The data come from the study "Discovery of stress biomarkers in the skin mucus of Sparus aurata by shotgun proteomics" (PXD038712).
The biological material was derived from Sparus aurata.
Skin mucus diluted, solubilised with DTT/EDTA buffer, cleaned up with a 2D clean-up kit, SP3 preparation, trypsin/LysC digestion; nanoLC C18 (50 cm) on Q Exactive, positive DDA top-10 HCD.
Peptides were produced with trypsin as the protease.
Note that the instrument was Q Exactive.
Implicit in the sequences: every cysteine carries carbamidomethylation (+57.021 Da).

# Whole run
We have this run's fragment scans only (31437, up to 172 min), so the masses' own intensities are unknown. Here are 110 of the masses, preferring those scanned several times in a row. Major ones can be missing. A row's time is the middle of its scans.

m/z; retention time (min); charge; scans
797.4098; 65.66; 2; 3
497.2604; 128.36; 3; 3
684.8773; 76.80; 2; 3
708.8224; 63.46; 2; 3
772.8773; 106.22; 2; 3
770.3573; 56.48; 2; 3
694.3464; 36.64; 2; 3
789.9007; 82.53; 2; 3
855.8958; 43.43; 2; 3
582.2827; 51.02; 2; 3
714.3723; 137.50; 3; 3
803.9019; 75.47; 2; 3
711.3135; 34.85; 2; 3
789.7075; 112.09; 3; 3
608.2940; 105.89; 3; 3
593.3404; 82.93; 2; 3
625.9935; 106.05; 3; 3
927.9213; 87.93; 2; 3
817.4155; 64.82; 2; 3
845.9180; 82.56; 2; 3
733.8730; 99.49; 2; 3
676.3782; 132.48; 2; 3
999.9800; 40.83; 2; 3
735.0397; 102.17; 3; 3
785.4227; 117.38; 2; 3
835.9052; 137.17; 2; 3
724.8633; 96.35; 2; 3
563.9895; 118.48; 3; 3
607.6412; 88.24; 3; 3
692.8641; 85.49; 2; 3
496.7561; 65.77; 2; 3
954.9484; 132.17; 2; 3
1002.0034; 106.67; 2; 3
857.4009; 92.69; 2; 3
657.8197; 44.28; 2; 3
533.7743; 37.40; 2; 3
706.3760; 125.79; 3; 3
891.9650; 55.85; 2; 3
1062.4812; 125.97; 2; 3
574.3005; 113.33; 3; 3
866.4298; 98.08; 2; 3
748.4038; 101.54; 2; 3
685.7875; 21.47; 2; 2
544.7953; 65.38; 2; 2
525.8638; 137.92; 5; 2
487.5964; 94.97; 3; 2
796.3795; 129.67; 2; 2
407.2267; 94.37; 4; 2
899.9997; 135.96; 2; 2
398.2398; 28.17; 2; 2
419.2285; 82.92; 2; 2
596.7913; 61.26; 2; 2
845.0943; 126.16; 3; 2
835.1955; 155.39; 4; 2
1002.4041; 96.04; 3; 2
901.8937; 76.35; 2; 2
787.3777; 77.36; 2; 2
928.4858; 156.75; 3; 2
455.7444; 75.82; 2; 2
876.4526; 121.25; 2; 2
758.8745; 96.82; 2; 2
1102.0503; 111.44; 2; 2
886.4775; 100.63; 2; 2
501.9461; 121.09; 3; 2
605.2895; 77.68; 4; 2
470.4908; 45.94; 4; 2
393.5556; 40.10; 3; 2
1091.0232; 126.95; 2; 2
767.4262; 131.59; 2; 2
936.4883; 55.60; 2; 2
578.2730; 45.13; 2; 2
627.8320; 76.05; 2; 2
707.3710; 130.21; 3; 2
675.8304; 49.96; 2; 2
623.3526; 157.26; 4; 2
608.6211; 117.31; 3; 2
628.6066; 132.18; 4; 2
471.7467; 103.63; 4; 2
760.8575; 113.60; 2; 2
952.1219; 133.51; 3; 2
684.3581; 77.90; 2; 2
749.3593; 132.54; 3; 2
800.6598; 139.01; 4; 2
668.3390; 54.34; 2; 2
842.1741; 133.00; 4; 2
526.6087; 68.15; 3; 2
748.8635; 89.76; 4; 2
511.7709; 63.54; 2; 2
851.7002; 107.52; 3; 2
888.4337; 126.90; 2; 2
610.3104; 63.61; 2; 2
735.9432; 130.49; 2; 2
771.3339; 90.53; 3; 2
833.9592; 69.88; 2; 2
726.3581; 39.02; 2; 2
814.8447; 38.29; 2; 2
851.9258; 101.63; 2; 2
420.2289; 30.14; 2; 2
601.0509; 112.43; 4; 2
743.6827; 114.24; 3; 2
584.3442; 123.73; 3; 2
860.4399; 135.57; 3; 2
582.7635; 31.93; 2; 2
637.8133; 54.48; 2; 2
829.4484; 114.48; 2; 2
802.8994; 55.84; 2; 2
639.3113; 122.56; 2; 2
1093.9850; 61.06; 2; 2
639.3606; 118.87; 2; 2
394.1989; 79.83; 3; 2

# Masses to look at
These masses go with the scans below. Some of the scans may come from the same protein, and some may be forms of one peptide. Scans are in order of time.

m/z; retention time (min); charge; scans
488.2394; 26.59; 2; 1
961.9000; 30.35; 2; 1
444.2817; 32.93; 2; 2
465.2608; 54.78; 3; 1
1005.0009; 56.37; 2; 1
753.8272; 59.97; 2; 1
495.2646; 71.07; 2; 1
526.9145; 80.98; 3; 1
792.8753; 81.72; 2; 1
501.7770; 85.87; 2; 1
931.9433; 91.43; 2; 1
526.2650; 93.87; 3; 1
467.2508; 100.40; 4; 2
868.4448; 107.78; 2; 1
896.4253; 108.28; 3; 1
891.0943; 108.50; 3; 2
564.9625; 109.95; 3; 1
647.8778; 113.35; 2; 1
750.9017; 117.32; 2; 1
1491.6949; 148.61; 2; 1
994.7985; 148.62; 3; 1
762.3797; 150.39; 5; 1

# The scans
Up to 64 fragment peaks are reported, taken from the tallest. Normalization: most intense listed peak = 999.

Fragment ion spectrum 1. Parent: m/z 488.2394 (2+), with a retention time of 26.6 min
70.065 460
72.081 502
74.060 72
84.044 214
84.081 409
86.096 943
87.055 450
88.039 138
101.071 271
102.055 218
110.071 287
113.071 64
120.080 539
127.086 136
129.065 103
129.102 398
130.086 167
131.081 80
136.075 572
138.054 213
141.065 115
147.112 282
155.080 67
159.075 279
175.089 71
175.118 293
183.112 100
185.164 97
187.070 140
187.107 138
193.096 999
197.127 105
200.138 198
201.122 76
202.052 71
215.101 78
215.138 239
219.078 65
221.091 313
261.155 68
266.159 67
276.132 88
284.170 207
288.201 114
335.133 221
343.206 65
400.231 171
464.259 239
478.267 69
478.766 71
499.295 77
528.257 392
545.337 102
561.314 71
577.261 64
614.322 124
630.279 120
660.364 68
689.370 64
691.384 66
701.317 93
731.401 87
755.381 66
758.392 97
Assignment: GYNLPM[Oxidation]HK
Probability correct: 99%
Assigned peaks: 70.065: P immonium | 84.081: K-NH3 immonium | 86.096: L/I immonium | 87.055: N immonium | 110.071: H immonium | 129.102: y1-H2O | 130.086: y1-NH3 | 136.075: Y immonium | 147.112: y1 | 193.096: a2 | 221.091: b2 | 266.159: y2-H2O | 284.170: y2 | 335.133: b3 | 464.259: y4-CH4SO | 528.257: y4 | 691.384: y6-CH4SO | 755.381: y6

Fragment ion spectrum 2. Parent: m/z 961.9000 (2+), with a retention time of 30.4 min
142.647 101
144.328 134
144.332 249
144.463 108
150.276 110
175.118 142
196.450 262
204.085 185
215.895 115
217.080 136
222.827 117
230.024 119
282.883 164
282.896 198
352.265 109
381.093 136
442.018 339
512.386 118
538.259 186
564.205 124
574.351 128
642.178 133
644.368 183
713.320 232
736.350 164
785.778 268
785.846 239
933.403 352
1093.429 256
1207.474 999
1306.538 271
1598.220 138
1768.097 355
Assignment: ATSENNVNCGYSNYSSR
Probability correct: 90%
Assigned peaks: 175.118: y1 | 713.320: y6 | 933.403: y8 | 1093.429: y9 | 1207.474: y10 | 1306.538: y11

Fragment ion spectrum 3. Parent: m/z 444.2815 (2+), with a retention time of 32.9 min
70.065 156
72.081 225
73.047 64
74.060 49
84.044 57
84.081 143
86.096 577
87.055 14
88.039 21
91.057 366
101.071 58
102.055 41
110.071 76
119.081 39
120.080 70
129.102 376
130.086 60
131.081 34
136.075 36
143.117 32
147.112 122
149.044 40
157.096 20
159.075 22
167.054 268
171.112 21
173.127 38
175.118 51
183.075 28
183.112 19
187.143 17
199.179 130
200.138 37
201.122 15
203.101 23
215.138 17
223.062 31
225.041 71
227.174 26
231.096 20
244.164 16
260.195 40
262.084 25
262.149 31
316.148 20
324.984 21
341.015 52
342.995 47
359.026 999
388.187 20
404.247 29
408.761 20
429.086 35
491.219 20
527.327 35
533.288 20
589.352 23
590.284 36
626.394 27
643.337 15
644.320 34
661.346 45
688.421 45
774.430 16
Assignment: AKVDTLLK
Probability correct: 70%
Alternative assignments: none of these, probability 30%
Assigned peaks: 72.081: V immonium | 74.060: T immonium | 84.081: K-NH3 immonium | 86.096: L/I immonium | 88.039: D immonium | 129.102: y1-H2O | 130.086: y1-NH3 | 147.112: y1 | 183.112: b2-NH3 | 200.138: b2 | 260.195: y2 | 316.148: int. VDT | 408.761: y7(2+) | 589.352: y5 | 688.421: y6

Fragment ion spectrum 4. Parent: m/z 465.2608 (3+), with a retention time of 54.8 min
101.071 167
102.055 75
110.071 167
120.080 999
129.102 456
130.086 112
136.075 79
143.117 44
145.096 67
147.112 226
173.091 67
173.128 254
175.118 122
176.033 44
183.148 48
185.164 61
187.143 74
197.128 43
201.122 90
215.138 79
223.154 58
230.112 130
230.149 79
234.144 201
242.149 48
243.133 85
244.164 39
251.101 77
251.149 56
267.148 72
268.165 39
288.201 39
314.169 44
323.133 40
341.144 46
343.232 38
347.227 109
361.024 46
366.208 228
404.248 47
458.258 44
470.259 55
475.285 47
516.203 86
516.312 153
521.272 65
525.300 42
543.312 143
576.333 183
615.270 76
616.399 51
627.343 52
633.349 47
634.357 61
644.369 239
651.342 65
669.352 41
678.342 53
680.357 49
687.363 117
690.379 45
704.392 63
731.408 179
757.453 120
Assignment: TKIEAFQTQISK
Probability correct: 99%
Assigned peaks: 101.071: Q immonium | 102.055: E immonium | 120.080: F immonium | 129.102: y1-H2O | 130.086: y1-NH3 | 147.112: y1 | 230.149: b2 | 234.144: y2 | 314.169: int. IEA | 343.232: b3 | 347.227: y3 | 458.258: y4-NH3 | 475.285: y4 | 525.300: b5-H2O | 543.312: b5 | 576.333: y5 | 687.363: y6-NH3 | 690.379: b6 | 704.392: y6

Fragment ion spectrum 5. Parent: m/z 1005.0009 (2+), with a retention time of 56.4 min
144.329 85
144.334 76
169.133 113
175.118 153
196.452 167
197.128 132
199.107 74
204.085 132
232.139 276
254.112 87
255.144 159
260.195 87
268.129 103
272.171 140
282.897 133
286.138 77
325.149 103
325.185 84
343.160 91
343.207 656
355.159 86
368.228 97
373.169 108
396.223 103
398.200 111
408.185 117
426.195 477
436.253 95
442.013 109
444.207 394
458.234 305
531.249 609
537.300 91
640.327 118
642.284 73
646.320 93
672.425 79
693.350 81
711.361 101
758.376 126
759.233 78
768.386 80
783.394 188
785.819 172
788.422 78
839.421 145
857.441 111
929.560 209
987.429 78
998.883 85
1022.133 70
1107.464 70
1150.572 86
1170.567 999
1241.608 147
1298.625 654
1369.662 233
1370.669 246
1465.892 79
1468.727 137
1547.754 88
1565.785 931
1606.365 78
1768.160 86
Assignment: TPSSAPVAGAPSEVVQPSDGR
Probability correct: 99%
Assigned peaks: 169.133: int. PV-CO | 175.118: y1 | 197.128: int. PV | 199.107: b2 | 232.139: y2 | 268.129: b3-H2O | 286.138: b3 | 325.185: int. VQP | 343.160: int. PSSA | 355.159: b4-H2O | 373.169: b4 | 396.223: int. PVAGA | 426.195: b5-H2O | 444.207: b5 | 531.249: y5 | 640.327: b7 | 642.284: y6-NH3 | 693.350: b8-H2O | 711.361: b8 | 758.376: y7 | 768.386: b9 | 783.394: y16(2+) | 839.421: b10 | 857.441: y8 | 1170.567: y11 | 1241.608: y12 | 1298.625: y13 | 1369.662: y14 | 1370.669: y14 isotope | 1468.727: y15 | 1565.785: y16

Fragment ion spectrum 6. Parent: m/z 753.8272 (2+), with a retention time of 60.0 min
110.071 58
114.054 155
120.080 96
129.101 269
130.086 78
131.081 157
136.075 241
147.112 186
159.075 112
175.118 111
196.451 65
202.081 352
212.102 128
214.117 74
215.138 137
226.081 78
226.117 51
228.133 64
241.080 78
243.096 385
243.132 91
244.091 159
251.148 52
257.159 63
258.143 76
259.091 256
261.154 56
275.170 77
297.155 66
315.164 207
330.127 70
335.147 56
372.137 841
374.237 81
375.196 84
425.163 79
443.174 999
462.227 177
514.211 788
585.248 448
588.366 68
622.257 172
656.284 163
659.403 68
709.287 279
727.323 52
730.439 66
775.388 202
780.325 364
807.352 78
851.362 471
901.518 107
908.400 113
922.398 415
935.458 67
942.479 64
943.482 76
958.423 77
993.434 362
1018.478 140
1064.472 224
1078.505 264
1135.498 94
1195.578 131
Assignment: [Acetyl]-AEEAAAAAASCSNNK
Probability correct: 99%
Assigned peaks: 114.054: b1 | 129.101: y1-H2O | 130.086: y1-NH3 | 147.112: y1 | 202.081: int. SN | 214.117: int. AAA | 241.080: int. EE-H2O | 243.096: b2 | 259.091: int. EE | 261.154: y2 | 330.127: int. EEA | 372.137: b3 | 375.196: y3 | 425.163: b4-H2O | 443.174: b4 | 462.227: y4 | 514.211: b5 | 585.248: b6 | 622.257: y5 | 656.284: b7 | 709.287: y6 | 727.323: b8 | 780.325: y7 | 851.362: y8 | 922.398: y9 | 993.434: y10 | 1064.472: y11 | 1135.498: y12
Probable co-eluting peptide: SASTGTKEEDYENDAATIVQK (3+, m/z 753.02): 159.075: b2 | 275.170: y2 | 374.237: y3 | 588.366: y5 | 659.403: y6 | 730.439: y7

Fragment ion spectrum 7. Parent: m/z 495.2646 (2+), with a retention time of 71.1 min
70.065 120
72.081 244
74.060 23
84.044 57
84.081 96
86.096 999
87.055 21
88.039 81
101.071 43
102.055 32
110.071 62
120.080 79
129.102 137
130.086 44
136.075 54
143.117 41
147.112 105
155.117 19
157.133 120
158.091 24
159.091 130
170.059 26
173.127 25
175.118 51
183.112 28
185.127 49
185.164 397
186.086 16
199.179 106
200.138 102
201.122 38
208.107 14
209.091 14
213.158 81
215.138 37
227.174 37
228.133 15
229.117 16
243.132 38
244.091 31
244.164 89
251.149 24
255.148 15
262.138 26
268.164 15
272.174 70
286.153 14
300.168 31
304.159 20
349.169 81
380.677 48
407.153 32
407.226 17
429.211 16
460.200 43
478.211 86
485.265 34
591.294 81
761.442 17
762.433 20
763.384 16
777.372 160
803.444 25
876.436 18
Assignment: LVWIESDK
Probability correct: 90%
Assigned peaks: 72.081: V immonium | 84.044: E-H2O immonium | 84.081: K-NH3 immonium | 86.096: L/I immonium | 88.039: D immonium | 102.055: E immonium | 129.102: y1-H2O | 130.086: y1-NH3 | 147.112: y1 | 159.091: W immonium | 185.164: a2 | 213.158: b2 | 215.138: int. IE-CO | 243.132: int. IE | 262.138: y2 | 272.174: int. WI-CO | 286.153: int. VW | 300.168: int. WI | 349.169: y3 | 380.677: y6-NH3(2+) | 429.211: int. WIE | 460.200: y4-H2O | 478.211: y4 | 591.294: y5 | 777.372: y6 | 876.436: y7

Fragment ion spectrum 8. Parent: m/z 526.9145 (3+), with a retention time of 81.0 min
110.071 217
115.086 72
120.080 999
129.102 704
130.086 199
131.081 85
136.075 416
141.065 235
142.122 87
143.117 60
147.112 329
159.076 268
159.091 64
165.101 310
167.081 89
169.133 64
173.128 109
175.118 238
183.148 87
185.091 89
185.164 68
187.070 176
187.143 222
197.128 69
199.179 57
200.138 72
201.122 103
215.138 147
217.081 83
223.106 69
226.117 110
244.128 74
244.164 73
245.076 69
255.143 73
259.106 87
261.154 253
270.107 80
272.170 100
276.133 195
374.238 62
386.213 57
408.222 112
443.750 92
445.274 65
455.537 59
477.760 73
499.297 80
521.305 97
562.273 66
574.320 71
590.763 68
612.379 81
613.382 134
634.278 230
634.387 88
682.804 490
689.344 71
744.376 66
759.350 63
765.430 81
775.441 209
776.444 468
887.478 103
Assignment: ADSLKDEMDEALNK
Probability correct: 99%
Assigned peaks: 129.102: y1-H2O | 130.086: y1-NH3 | 131.081: y2(2+) | 147.112: y1 | 159.076: a2 | 187.070: b2 | 244.128: y2-NH3 | 261.154: y2 | 374.238: y3 | 445.274: y4 | 574.320: y5 | 689.344: y6 | 759.350: b7
Probable co-eluting peptide: FQYLLNPR (2+, m/z 525.79): 175.118: y1 | 272.170: y2 | 276.133: b2 | 386.213: y3 | 499.297: y4 | 612.379: y5 | 775.441: y6

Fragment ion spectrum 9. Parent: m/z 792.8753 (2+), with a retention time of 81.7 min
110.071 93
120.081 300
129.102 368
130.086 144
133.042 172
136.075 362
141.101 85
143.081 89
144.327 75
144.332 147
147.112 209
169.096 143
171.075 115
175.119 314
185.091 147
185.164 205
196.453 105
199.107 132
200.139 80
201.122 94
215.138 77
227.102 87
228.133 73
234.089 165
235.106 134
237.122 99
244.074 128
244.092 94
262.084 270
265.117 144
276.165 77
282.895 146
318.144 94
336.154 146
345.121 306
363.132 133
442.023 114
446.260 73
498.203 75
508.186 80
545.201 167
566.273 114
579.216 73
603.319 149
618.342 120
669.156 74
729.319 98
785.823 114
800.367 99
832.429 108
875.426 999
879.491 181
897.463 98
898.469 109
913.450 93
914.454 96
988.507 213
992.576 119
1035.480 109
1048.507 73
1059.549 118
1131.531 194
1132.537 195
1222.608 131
Assignment: CTTYALPCTADLAK
Probability correct: 99%
Assigned peaks: 129.102: y1-H2O | 130.086: y1-NH3 | 133.042: a1 | 136.075: Y immonium | 147.112: y1 | 200.139: y2-H2O | 201.122: y2-NH3 | 234.089: a2 | 244.074: b2-H2O | 262.084: b2 | 318.144: int. TYA-H2O | 336.154: int. TYA | 345.121: b3-H2O | 363.132: b3 | 446.260: y4 | 508.186: b4-H2O | 545.201: int. PCTAD | 579.216: b5-H2O | 618.342: y6 | 875.426: y8 | 988.507: y9 | 1059.549: y10 | 1222.608: y11

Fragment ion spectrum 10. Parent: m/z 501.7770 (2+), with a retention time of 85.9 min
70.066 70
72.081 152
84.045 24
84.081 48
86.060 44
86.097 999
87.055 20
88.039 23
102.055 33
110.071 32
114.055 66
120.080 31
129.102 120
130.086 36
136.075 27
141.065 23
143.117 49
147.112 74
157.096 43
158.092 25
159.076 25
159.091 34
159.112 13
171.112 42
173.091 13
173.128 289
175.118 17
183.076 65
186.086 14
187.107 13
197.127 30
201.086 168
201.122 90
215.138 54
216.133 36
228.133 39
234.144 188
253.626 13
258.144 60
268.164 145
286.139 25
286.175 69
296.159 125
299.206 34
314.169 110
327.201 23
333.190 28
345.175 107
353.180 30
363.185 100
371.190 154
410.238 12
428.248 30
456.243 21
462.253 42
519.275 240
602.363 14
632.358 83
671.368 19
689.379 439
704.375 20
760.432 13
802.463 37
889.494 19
Assignment: [Acetyl]-ASLGIGVESK
Probability correct: 99%
Assigned peaks: 72.081: V immonium | 84.045: E-H2O immonium | 84.081: K-NH3 immonium | 86.060: a1 | 86.097: L/I immonium | 102.055: E immonium | 114.055: b1 | 129.102: y1-H2O | 130.086: y1-NH3 | 143.117: int. LG-CO | 147.112: y1 | 157.096: int. GV | 171.112: int. LG | 173.091: a2 | 173.128: int. SL-CO | 183.076: b2-H2O | 201.086: b2 | 201.122: int. SL | 216.133: y2-H2O | 228.133: int. GIG | 234.144: y2 | 258.144: int. SLG | 286.139: int. GVE | 286.175: a3 | 296.159: b3-H2O | 314.169: b3 | 327.201: int. GIGV | 345.175: y3-H2O | 353.180: b4-H2O | 363.185: y3 | 371.190: b4 | 462.253: y4 | 519.275: y5 | 632.358: y6 | 671.368: y7-H2O | 689.379: y7 | 802.463: y8 | 889.494: y9

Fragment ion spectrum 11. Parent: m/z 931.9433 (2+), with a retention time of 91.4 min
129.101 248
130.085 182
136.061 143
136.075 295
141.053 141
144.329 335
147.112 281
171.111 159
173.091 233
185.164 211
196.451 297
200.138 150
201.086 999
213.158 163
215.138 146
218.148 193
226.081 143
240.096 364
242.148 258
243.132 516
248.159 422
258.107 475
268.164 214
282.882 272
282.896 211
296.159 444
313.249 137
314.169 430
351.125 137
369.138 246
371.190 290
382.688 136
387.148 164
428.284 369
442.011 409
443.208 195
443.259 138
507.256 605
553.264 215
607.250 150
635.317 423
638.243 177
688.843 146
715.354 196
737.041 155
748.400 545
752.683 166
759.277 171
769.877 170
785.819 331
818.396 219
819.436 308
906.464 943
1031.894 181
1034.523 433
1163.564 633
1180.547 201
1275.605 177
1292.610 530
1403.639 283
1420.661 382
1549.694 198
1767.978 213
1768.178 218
Assignment: EALEQEEQSALQCVTK
Probability correct: 99%
Assigned peaks: 129.101: y1-H2O | 130.085: y1-NH3 | 147.112: y1 | 173.091: a2 | 201.086: b2 | 215.138: int. LE-CO | 240.096: int. EQ-H2O | 242.148: int. LQ | 243.132: int. LE | 248.159: y2 | 258.107: int. EQ | 296.159: b3-H2O | 314.169: b3 | 369.138: int. EQE-H2O | 371.190: int. LEQ | 387.148: int. EQE | 443.208: b4 | 507.256: y4 | 553.264: b5-H2O | 635.317: y5 | 748.400: y6 | 819.436: y7 | 906.464: y8 | 1034.523: y9 | 1163.564: y10 | 1292.610: y11 | 1403.639: y12-NH3 | 1420.661: y12 | 1549.694: y13

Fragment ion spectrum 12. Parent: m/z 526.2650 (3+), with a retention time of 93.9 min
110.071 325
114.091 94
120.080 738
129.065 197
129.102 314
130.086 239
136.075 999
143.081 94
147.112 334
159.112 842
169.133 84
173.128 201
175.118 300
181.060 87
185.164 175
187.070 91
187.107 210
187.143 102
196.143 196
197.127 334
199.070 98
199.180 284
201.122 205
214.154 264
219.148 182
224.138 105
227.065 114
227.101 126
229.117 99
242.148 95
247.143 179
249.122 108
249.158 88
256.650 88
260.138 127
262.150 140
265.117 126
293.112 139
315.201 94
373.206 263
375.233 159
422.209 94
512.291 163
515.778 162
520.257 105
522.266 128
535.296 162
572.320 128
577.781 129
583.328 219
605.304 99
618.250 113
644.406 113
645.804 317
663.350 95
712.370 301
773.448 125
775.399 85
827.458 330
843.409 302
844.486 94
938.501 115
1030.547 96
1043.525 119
Assignment: QLYESLMEAHLSR
Probability correct: 99%
Assigned peaks: 110.071: H immonium | 136.075: Y immonium | 175.118: y1 | 214.154: a2 | 224.138: b2-H2O | 242.148: b2 | 256.650: y4(2+) | 262.150: y2 | 375.233: y3 | 422.209: y7(2+) | 512.291: y4 | 520.257: p-H2O(3+) | 522.266: y9(2+) | 577.781: y10-H2O(2+) | 583.328: y5 | 712.370: y6 | 843.409: y7 | 1043.525: y9

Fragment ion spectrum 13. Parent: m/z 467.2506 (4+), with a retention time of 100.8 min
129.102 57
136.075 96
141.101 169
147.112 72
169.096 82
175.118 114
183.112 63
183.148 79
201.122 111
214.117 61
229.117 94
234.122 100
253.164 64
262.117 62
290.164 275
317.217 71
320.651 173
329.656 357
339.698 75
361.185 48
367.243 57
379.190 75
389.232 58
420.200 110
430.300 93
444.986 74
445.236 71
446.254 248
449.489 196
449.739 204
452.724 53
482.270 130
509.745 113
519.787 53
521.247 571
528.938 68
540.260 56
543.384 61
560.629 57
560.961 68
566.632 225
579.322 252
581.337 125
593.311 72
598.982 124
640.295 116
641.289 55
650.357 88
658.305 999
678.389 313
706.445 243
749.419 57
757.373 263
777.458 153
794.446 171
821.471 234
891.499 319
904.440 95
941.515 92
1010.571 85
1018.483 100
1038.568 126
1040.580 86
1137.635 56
Assignment: APIRPDVVNFVHTNMR
Probability correct: 99%
Assigned peaks: 141.101: a2 | 169.096: b2 | 175.118: y1 | 214.117: int. VN | 234.122: int. NF-CO | 262.117: int. NF | 320.651: y5-H2O(2+) | 329.656: y5(2+) | 361.185: int. VNF | 367.243: int. PIR | 379.190: y6(2+) | 420.200: y3 | 449.489: y15(4+) | 449.739: y15(4+) isotope | 452.724: y7(2+) | 482.270: int. IRPD | 509.745: y8(2+) | 521.247: y4 | 528.938: y13(3+) | 566.632: y14(3+) | 579.322: int. PIRPD | 598.982: y15(3+) | 640.295: y5-H2O | 650.357: b6 | 658.305: y5 | 678.389: int. PIRPDV | 749.419: b7 | 757.373: y6 | 904.440: y7 | 1018.483: y8

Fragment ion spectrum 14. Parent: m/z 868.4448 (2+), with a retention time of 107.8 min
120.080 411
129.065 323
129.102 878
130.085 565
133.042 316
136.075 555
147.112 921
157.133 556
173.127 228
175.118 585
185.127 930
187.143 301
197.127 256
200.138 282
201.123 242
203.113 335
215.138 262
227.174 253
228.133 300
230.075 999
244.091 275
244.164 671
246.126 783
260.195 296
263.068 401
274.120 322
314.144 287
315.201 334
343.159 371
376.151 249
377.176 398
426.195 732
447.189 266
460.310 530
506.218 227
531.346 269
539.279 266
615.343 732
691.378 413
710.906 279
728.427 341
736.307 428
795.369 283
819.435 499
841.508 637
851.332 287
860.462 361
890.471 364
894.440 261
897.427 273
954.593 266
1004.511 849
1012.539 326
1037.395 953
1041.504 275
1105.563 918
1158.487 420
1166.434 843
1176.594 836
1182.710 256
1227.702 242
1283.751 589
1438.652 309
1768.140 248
Assignment: LALDM[Oxidation]ATNAQCASLLK
Probability correct: 90%
Assigned peaks: 129.102: y1-H2O | 130.085: y1-NH3 | 133.042: C(cam) immonium | 147.112: y1 | 157.133: a2 | 185.127: b2 | 260.195: y2 | 314.144: int. NAQ | 376.151: int. LDM[Oxidation] | 447.189: int. ALDM[Oxidation] | 460.310: y4 | 531.346: y5 | 691.378: y6 | 819.435: y7 | 890.471: y8 | 1004.511: y9 | 1105.563: y10 | 1176.594: y11 | 1438.652: y13

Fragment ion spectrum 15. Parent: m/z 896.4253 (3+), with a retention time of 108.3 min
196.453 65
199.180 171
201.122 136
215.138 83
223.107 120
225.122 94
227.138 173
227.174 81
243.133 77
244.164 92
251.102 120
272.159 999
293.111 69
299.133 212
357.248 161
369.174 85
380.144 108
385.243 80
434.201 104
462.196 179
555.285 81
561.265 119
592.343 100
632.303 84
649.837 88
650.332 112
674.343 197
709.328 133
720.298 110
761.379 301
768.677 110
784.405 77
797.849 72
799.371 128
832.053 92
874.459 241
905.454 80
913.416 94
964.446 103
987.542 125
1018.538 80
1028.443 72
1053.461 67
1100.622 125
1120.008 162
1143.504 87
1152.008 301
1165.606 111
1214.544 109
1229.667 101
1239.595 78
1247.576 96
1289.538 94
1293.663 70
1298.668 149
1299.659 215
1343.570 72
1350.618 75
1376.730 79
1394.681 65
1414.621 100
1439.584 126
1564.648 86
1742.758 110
Assignment: TGLIPSNYVAEQAESVDNPM[Oxidation]HEAAK
Probability correct: 90%
Assigned peaks: 201.122: y2-NH3 | 244.164: a3 | 272.159: b3 | 299.133: int. PSN | 357.248: a4 | 385.243: b4 | 462.196: int. PSNY | 555.285: y5 | 561.265: int. PSNYV | 632.303: int. PSNYVA | 799.371: y7 | 913.416: y8 | 964.446: y9-CH4SO | 1028.443: y9 | 1120.008: y21-CH4SO(2+) | 1143.504: y21-NH3(2+) | 1152.008: y21(2+) | 1214.544: y11 | 1350.618: y13-CH4SO | 1414.621: y13 | 1742.758: y16

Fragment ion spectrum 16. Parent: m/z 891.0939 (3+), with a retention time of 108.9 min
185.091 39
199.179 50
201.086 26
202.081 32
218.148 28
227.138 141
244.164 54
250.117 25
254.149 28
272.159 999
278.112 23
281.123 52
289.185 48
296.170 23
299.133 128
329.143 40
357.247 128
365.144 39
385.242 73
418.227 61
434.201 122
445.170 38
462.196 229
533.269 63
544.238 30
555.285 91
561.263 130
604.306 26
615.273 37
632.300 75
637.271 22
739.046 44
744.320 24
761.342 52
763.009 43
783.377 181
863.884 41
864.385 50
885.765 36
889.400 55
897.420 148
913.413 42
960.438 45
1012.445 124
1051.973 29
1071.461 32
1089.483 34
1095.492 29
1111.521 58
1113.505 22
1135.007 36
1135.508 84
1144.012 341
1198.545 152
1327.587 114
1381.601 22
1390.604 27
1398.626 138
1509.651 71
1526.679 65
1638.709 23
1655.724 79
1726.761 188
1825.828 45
Compared with scan 15, this peptide measures about 15.99 Da lighter. Shared peaks include that scan's b3, b4 and y5. Moved by the same mass: scan 15's y7 to 783.377, y8 to 897.420, y9 to 1012.445, y11 to 1198.545, y13 to 1398.626.
Assignment: TGLIPSNYVAEQAESVDNPMHEAAK
Probability correct: 99%
Assigned peaks: 185.091: int. PS | 201.086: int. AE | 202.081: int. SN | 218.148: y2 | 244.164: a3 | 250.117: int. NY-CO | 254.149: b3-H2O | 272.159: b3 | 278.112: int. NY | 281.123: int. PSN-H2O | 289.185: y3 | 299.133: int. PSN | 329.143: int. AEQ | 357.247: a4 | 365.144: int. SNY | 385.242: b4 | 418.227: y4 | 462.196: int. PSNY | 555.285: y5 | 561.263: int. PSNYV | 632.300: int. PSNYVA | 637.271: int. PMHEAA | 783.377: y7 | 863.884: y16(2+) | 864.385: y16(2+) isotope | 897.420: y8 | 913.413: y17(2+) | 1012.445: y9 | 1051.973: y19(2+) | 1095.492: y20(2+) | 1111.521: y10 | 1135.007: y21-H2O(2+) | 1135.508: y21-NH3(2+) | 1144.012: y21(2+) | 1198.545: y11 | 1327.587: y12 | 1381.601: y13-NH3 | 1398.626: y13 | 1509.651: y14-NH3 | 1526.679: y14 | 1638.709: y15-NH3 | 1655.724: y15 | 1726.761: y16 | 1825.828: y17

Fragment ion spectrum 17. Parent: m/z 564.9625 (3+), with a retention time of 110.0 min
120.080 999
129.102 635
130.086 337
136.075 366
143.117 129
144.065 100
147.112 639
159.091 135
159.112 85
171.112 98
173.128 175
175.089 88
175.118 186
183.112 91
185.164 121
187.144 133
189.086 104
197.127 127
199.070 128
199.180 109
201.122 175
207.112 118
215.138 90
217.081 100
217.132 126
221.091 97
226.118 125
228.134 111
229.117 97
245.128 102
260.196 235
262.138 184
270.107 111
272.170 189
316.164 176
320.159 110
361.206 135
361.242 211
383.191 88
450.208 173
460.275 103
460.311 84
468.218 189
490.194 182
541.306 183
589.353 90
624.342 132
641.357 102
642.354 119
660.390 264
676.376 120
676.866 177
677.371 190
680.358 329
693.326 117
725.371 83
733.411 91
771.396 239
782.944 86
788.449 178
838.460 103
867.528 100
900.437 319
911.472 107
Assignment: GRDVLTEELGYVVDK
Probability correct: 99%
Assigned peaks: 129.102: y1-H2O | 130.086: y1-NH3 | 136.075: Y immonium | 147.112: y1 | 262.138: y2 | 320.159: int. GYV | 361.206: y3 | 460.275: y4 | 541.306: b5 | 624.342: b6-H2O | 642.354: b6 | 680.358: y6 | 771.396: b7 | 900.437: b8

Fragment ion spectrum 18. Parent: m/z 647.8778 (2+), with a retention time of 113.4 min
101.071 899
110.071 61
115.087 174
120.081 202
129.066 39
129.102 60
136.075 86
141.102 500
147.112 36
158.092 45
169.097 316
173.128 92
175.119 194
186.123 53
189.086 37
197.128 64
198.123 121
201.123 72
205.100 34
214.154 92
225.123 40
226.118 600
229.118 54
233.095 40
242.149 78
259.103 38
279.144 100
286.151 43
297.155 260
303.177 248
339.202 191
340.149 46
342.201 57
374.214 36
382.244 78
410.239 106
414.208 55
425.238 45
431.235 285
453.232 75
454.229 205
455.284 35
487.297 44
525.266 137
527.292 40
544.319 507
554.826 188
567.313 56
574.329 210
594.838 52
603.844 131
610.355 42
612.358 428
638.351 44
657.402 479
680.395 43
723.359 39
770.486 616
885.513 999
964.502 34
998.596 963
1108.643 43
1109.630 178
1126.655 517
Assignment: no confident match

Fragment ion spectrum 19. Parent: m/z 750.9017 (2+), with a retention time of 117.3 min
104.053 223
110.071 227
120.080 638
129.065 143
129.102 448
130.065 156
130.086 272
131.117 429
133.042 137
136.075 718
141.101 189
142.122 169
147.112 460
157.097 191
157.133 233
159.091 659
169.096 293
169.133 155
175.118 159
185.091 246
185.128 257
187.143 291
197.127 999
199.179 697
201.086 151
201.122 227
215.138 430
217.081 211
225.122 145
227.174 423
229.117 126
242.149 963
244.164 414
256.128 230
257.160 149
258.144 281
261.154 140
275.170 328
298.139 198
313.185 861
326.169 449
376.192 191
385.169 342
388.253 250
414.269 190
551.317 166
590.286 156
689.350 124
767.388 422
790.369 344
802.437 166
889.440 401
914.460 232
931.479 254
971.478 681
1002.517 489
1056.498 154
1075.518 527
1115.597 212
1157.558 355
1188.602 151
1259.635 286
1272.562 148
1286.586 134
Assignment: LQALWVTCDGLPK
Probability correct: 90%
Assigned peaks: 129.102: y1-H2O | 130.086: y1-NH3 | 133.042: C(cam) immonium | 147.112: y1 | 159.091: W immonium | 225.122: b2-NH3 | 242.149: b2 | 244.164: y2 | 313.185: b3 | 414.269: y4 | 790.369: y7 | 889.440: y8 | 1075.518: y9 | 1188.602: y10 | 1259.635: y11
Probable co-eluting peptide: SPAEIAELVVDNSR (2+, m/z 750.39): 175.118: y1 | 185.091: b2 | 256.128: b3 | 376.192: y3 | 385.169: b4 | 590.286: y5 | 689.350: y6 | 802.437: y7 | 931.479: y8 | 1002.517: y9 | 1115.597: y10

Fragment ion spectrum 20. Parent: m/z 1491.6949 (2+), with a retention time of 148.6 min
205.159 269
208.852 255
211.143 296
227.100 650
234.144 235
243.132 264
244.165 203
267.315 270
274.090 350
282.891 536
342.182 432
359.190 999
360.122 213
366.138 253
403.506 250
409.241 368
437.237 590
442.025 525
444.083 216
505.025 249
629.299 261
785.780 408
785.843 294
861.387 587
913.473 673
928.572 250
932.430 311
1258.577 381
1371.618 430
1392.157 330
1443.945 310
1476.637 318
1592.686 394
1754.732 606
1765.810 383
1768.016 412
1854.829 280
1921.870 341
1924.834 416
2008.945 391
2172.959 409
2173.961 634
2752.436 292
Assignment: ELPEPLMTFGLYDEWTQASNVSDPDK
Probability correct: 90%
Assigned peaks: 243.132: b2 | 342.182: int. PLM | 359.190: y3 | 437.237: int. LPEP | 861.387: y8 | 932.430: y9 | 1476.637: y13 | 1754.732: y15 | 1924.834: y17 | 2172.959: y19 | 2173.961: y19 isotope

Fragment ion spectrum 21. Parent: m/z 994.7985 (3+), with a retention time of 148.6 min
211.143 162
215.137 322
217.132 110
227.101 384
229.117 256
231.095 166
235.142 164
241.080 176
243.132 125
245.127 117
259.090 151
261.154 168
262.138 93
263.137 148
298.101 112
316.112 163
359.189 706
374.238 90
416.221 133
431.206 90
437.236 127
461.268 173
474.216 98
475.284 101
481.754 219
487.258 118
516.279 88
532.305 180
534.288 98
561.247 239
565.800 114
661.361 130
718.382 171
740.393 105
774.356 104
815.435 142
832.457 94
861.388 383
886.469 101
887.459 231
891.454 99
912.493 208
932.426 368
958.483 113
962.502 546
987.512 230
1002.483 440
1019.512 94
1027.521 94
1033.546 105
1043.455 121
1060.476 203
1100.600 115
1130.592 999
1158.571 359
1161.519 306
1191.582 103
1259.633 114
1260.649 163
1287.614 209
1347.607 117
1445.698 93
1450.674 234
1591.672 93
Same neutral mass as scan 20, in a different charge state and at about the same time. Recurring here: that scan's b2, y3, y8 and y9.
Assignment: ELPEPLMTFGLYDEWTQASNVSDPDK
Probability correct: 90%
Assigned peaks: 215.137: a2 | 243.132: b2 | 262.138: y2 | 359.189: y3 | 437.236: int. LPEP | 474.216: y4 | 561.247: y5 | 774.356: y7 | 861.388: y8 | 932.426: y9 | 1043.455: y10-NH3 | 1060.476: y10 | 1161.519: y11 | 1347.607: y12 | 1591.672: y14

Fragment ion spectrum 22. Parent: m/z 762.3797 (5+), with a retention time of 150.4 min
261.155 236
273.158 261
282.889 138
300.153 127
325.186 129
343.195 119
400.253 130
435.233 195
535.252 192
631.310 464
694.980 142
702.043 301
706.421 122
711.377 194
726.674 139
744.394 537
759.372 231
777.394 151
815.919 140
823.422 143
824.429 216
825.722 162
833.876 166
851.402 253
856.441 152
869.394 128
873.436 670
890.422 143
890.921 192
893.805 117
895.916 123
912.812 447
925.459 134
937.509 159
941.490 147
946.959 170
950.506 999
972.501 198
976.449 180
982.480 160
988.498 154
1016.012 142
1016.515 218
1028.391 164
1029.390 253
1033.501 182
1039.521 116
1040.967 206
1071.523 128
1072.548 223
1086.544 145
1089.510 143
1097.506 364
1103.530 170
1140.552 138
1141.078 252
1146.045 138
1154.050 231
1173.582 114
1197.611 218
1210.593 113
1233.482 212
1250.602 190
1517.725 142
Assignment: AGNTALYWGCHGGHRDVVELLLSQSNVELNQQNK
Probability correct: 90%
Assigned peaks: 261.155: y2 | 631.310: y5 | 744.394: y6 | 873.436: y7 | 972.501: y8 | 976.449: b18(2+) | 1040.967: b19(2+) | 1086.544: y9 | 1097.506: b20(2+) | 1140.552: b31(3+) | 1154.050: b21(2+) | 1173.582: y10 | 1210.593: b22(2+)

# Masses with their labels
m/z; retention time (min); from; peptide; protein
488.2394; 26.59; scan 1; GYNLPM[Oxidation]HK; RPL4
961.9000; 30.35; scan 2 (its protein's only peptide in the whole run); ATSENNVNCGYSNYSSR; Tripartite motif-containing protein 16-like (A0A671UQ04) (rests on one peptide)
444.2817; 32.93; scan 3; AKVDTLLK (uncertain); Desmoplakin b (A0A671W225), if the peptide is right
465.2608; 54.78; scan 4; TKIEAFQTQISK; PSME1
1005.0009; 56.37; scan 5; TPSSAPVAGAPSEVVQPSDGR; WASH6P
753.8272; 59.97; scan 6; [Acetyl]-AEEAAAAAASCSNNK; CUL4B
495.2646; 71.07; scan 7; LVWIESDK; atox1
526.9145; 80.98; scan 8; ADSLKDEMDEALNK; arhgap17b
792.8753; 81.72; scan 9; CTTYALPCTADLAK; SEC24D
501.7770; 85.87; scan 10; [Acetyl]-ASLGIGVESK; PSME1
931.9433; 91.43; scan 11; EALEQEEQSALQCVTK; si:dkey-29p10.4
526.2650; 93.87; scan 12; QLYESLMEAHLSR; MIX23
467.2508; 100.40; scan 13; APIRPDVVNFVHTNMR; RPL4
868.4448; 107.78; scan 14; LALDM[Oxidation]ATNAQCASLLK; OSTF1
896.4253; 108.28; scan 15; TGLIPSNYVAEQAESVDNPM[Oxidation]HEAAK; OSTF1
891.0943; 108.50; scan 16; TGLIPSNYVAEQAESVDNPMHEAAK; OSTF1
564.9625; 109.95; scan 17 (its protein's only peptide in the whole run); GRDVLTEELGYVVDK; HIP1R (rests on one peptide)
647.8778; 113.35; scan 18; no label; -
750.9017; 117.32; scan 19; LQALWVTCDGLPK; arhgap17b
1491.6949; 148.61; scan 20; ELPEPLMTFGLYDEWTQASNVSDPDK; arhgap17b
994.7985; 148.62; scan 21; ELPEPLMTFGLYDEWTQASNVSDPDK; arhgap17b
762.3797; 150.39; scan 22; AGNTALYWGCHGGHRDVVELLLSQSNVELNQQNK; OSTF1

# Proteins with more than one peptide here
- Scans 1 and 13: 2 peptides of Ribosomal protein L4 (RPL4, A0A671VF19). These scans cover residues 30-45 and 276-283 of its 376 residues.
- Scans 4 and 10: 2 peptides of Proteasome activator complex subunit 1 (PSME1, A0A671VJZ2). These scans cover residues 2-11 and 166-177 of its 250 residues.
- Scans 8, 19, 20 and 21: 3 peptides of Rho GTPase-activating protein 17 (arhgap17b, A0A671YHQ2). These scans cover residues 171-184, 328-353 and 355-367 of its 810 residues.
- Scans 14, 15, 16 and 22: 3 peptides of Osteoclast-stimulating factor 1 (OSTF1, A0A671UW34). These scans cover residues 58-82, 105-138 and 175-190 of its 214 residues.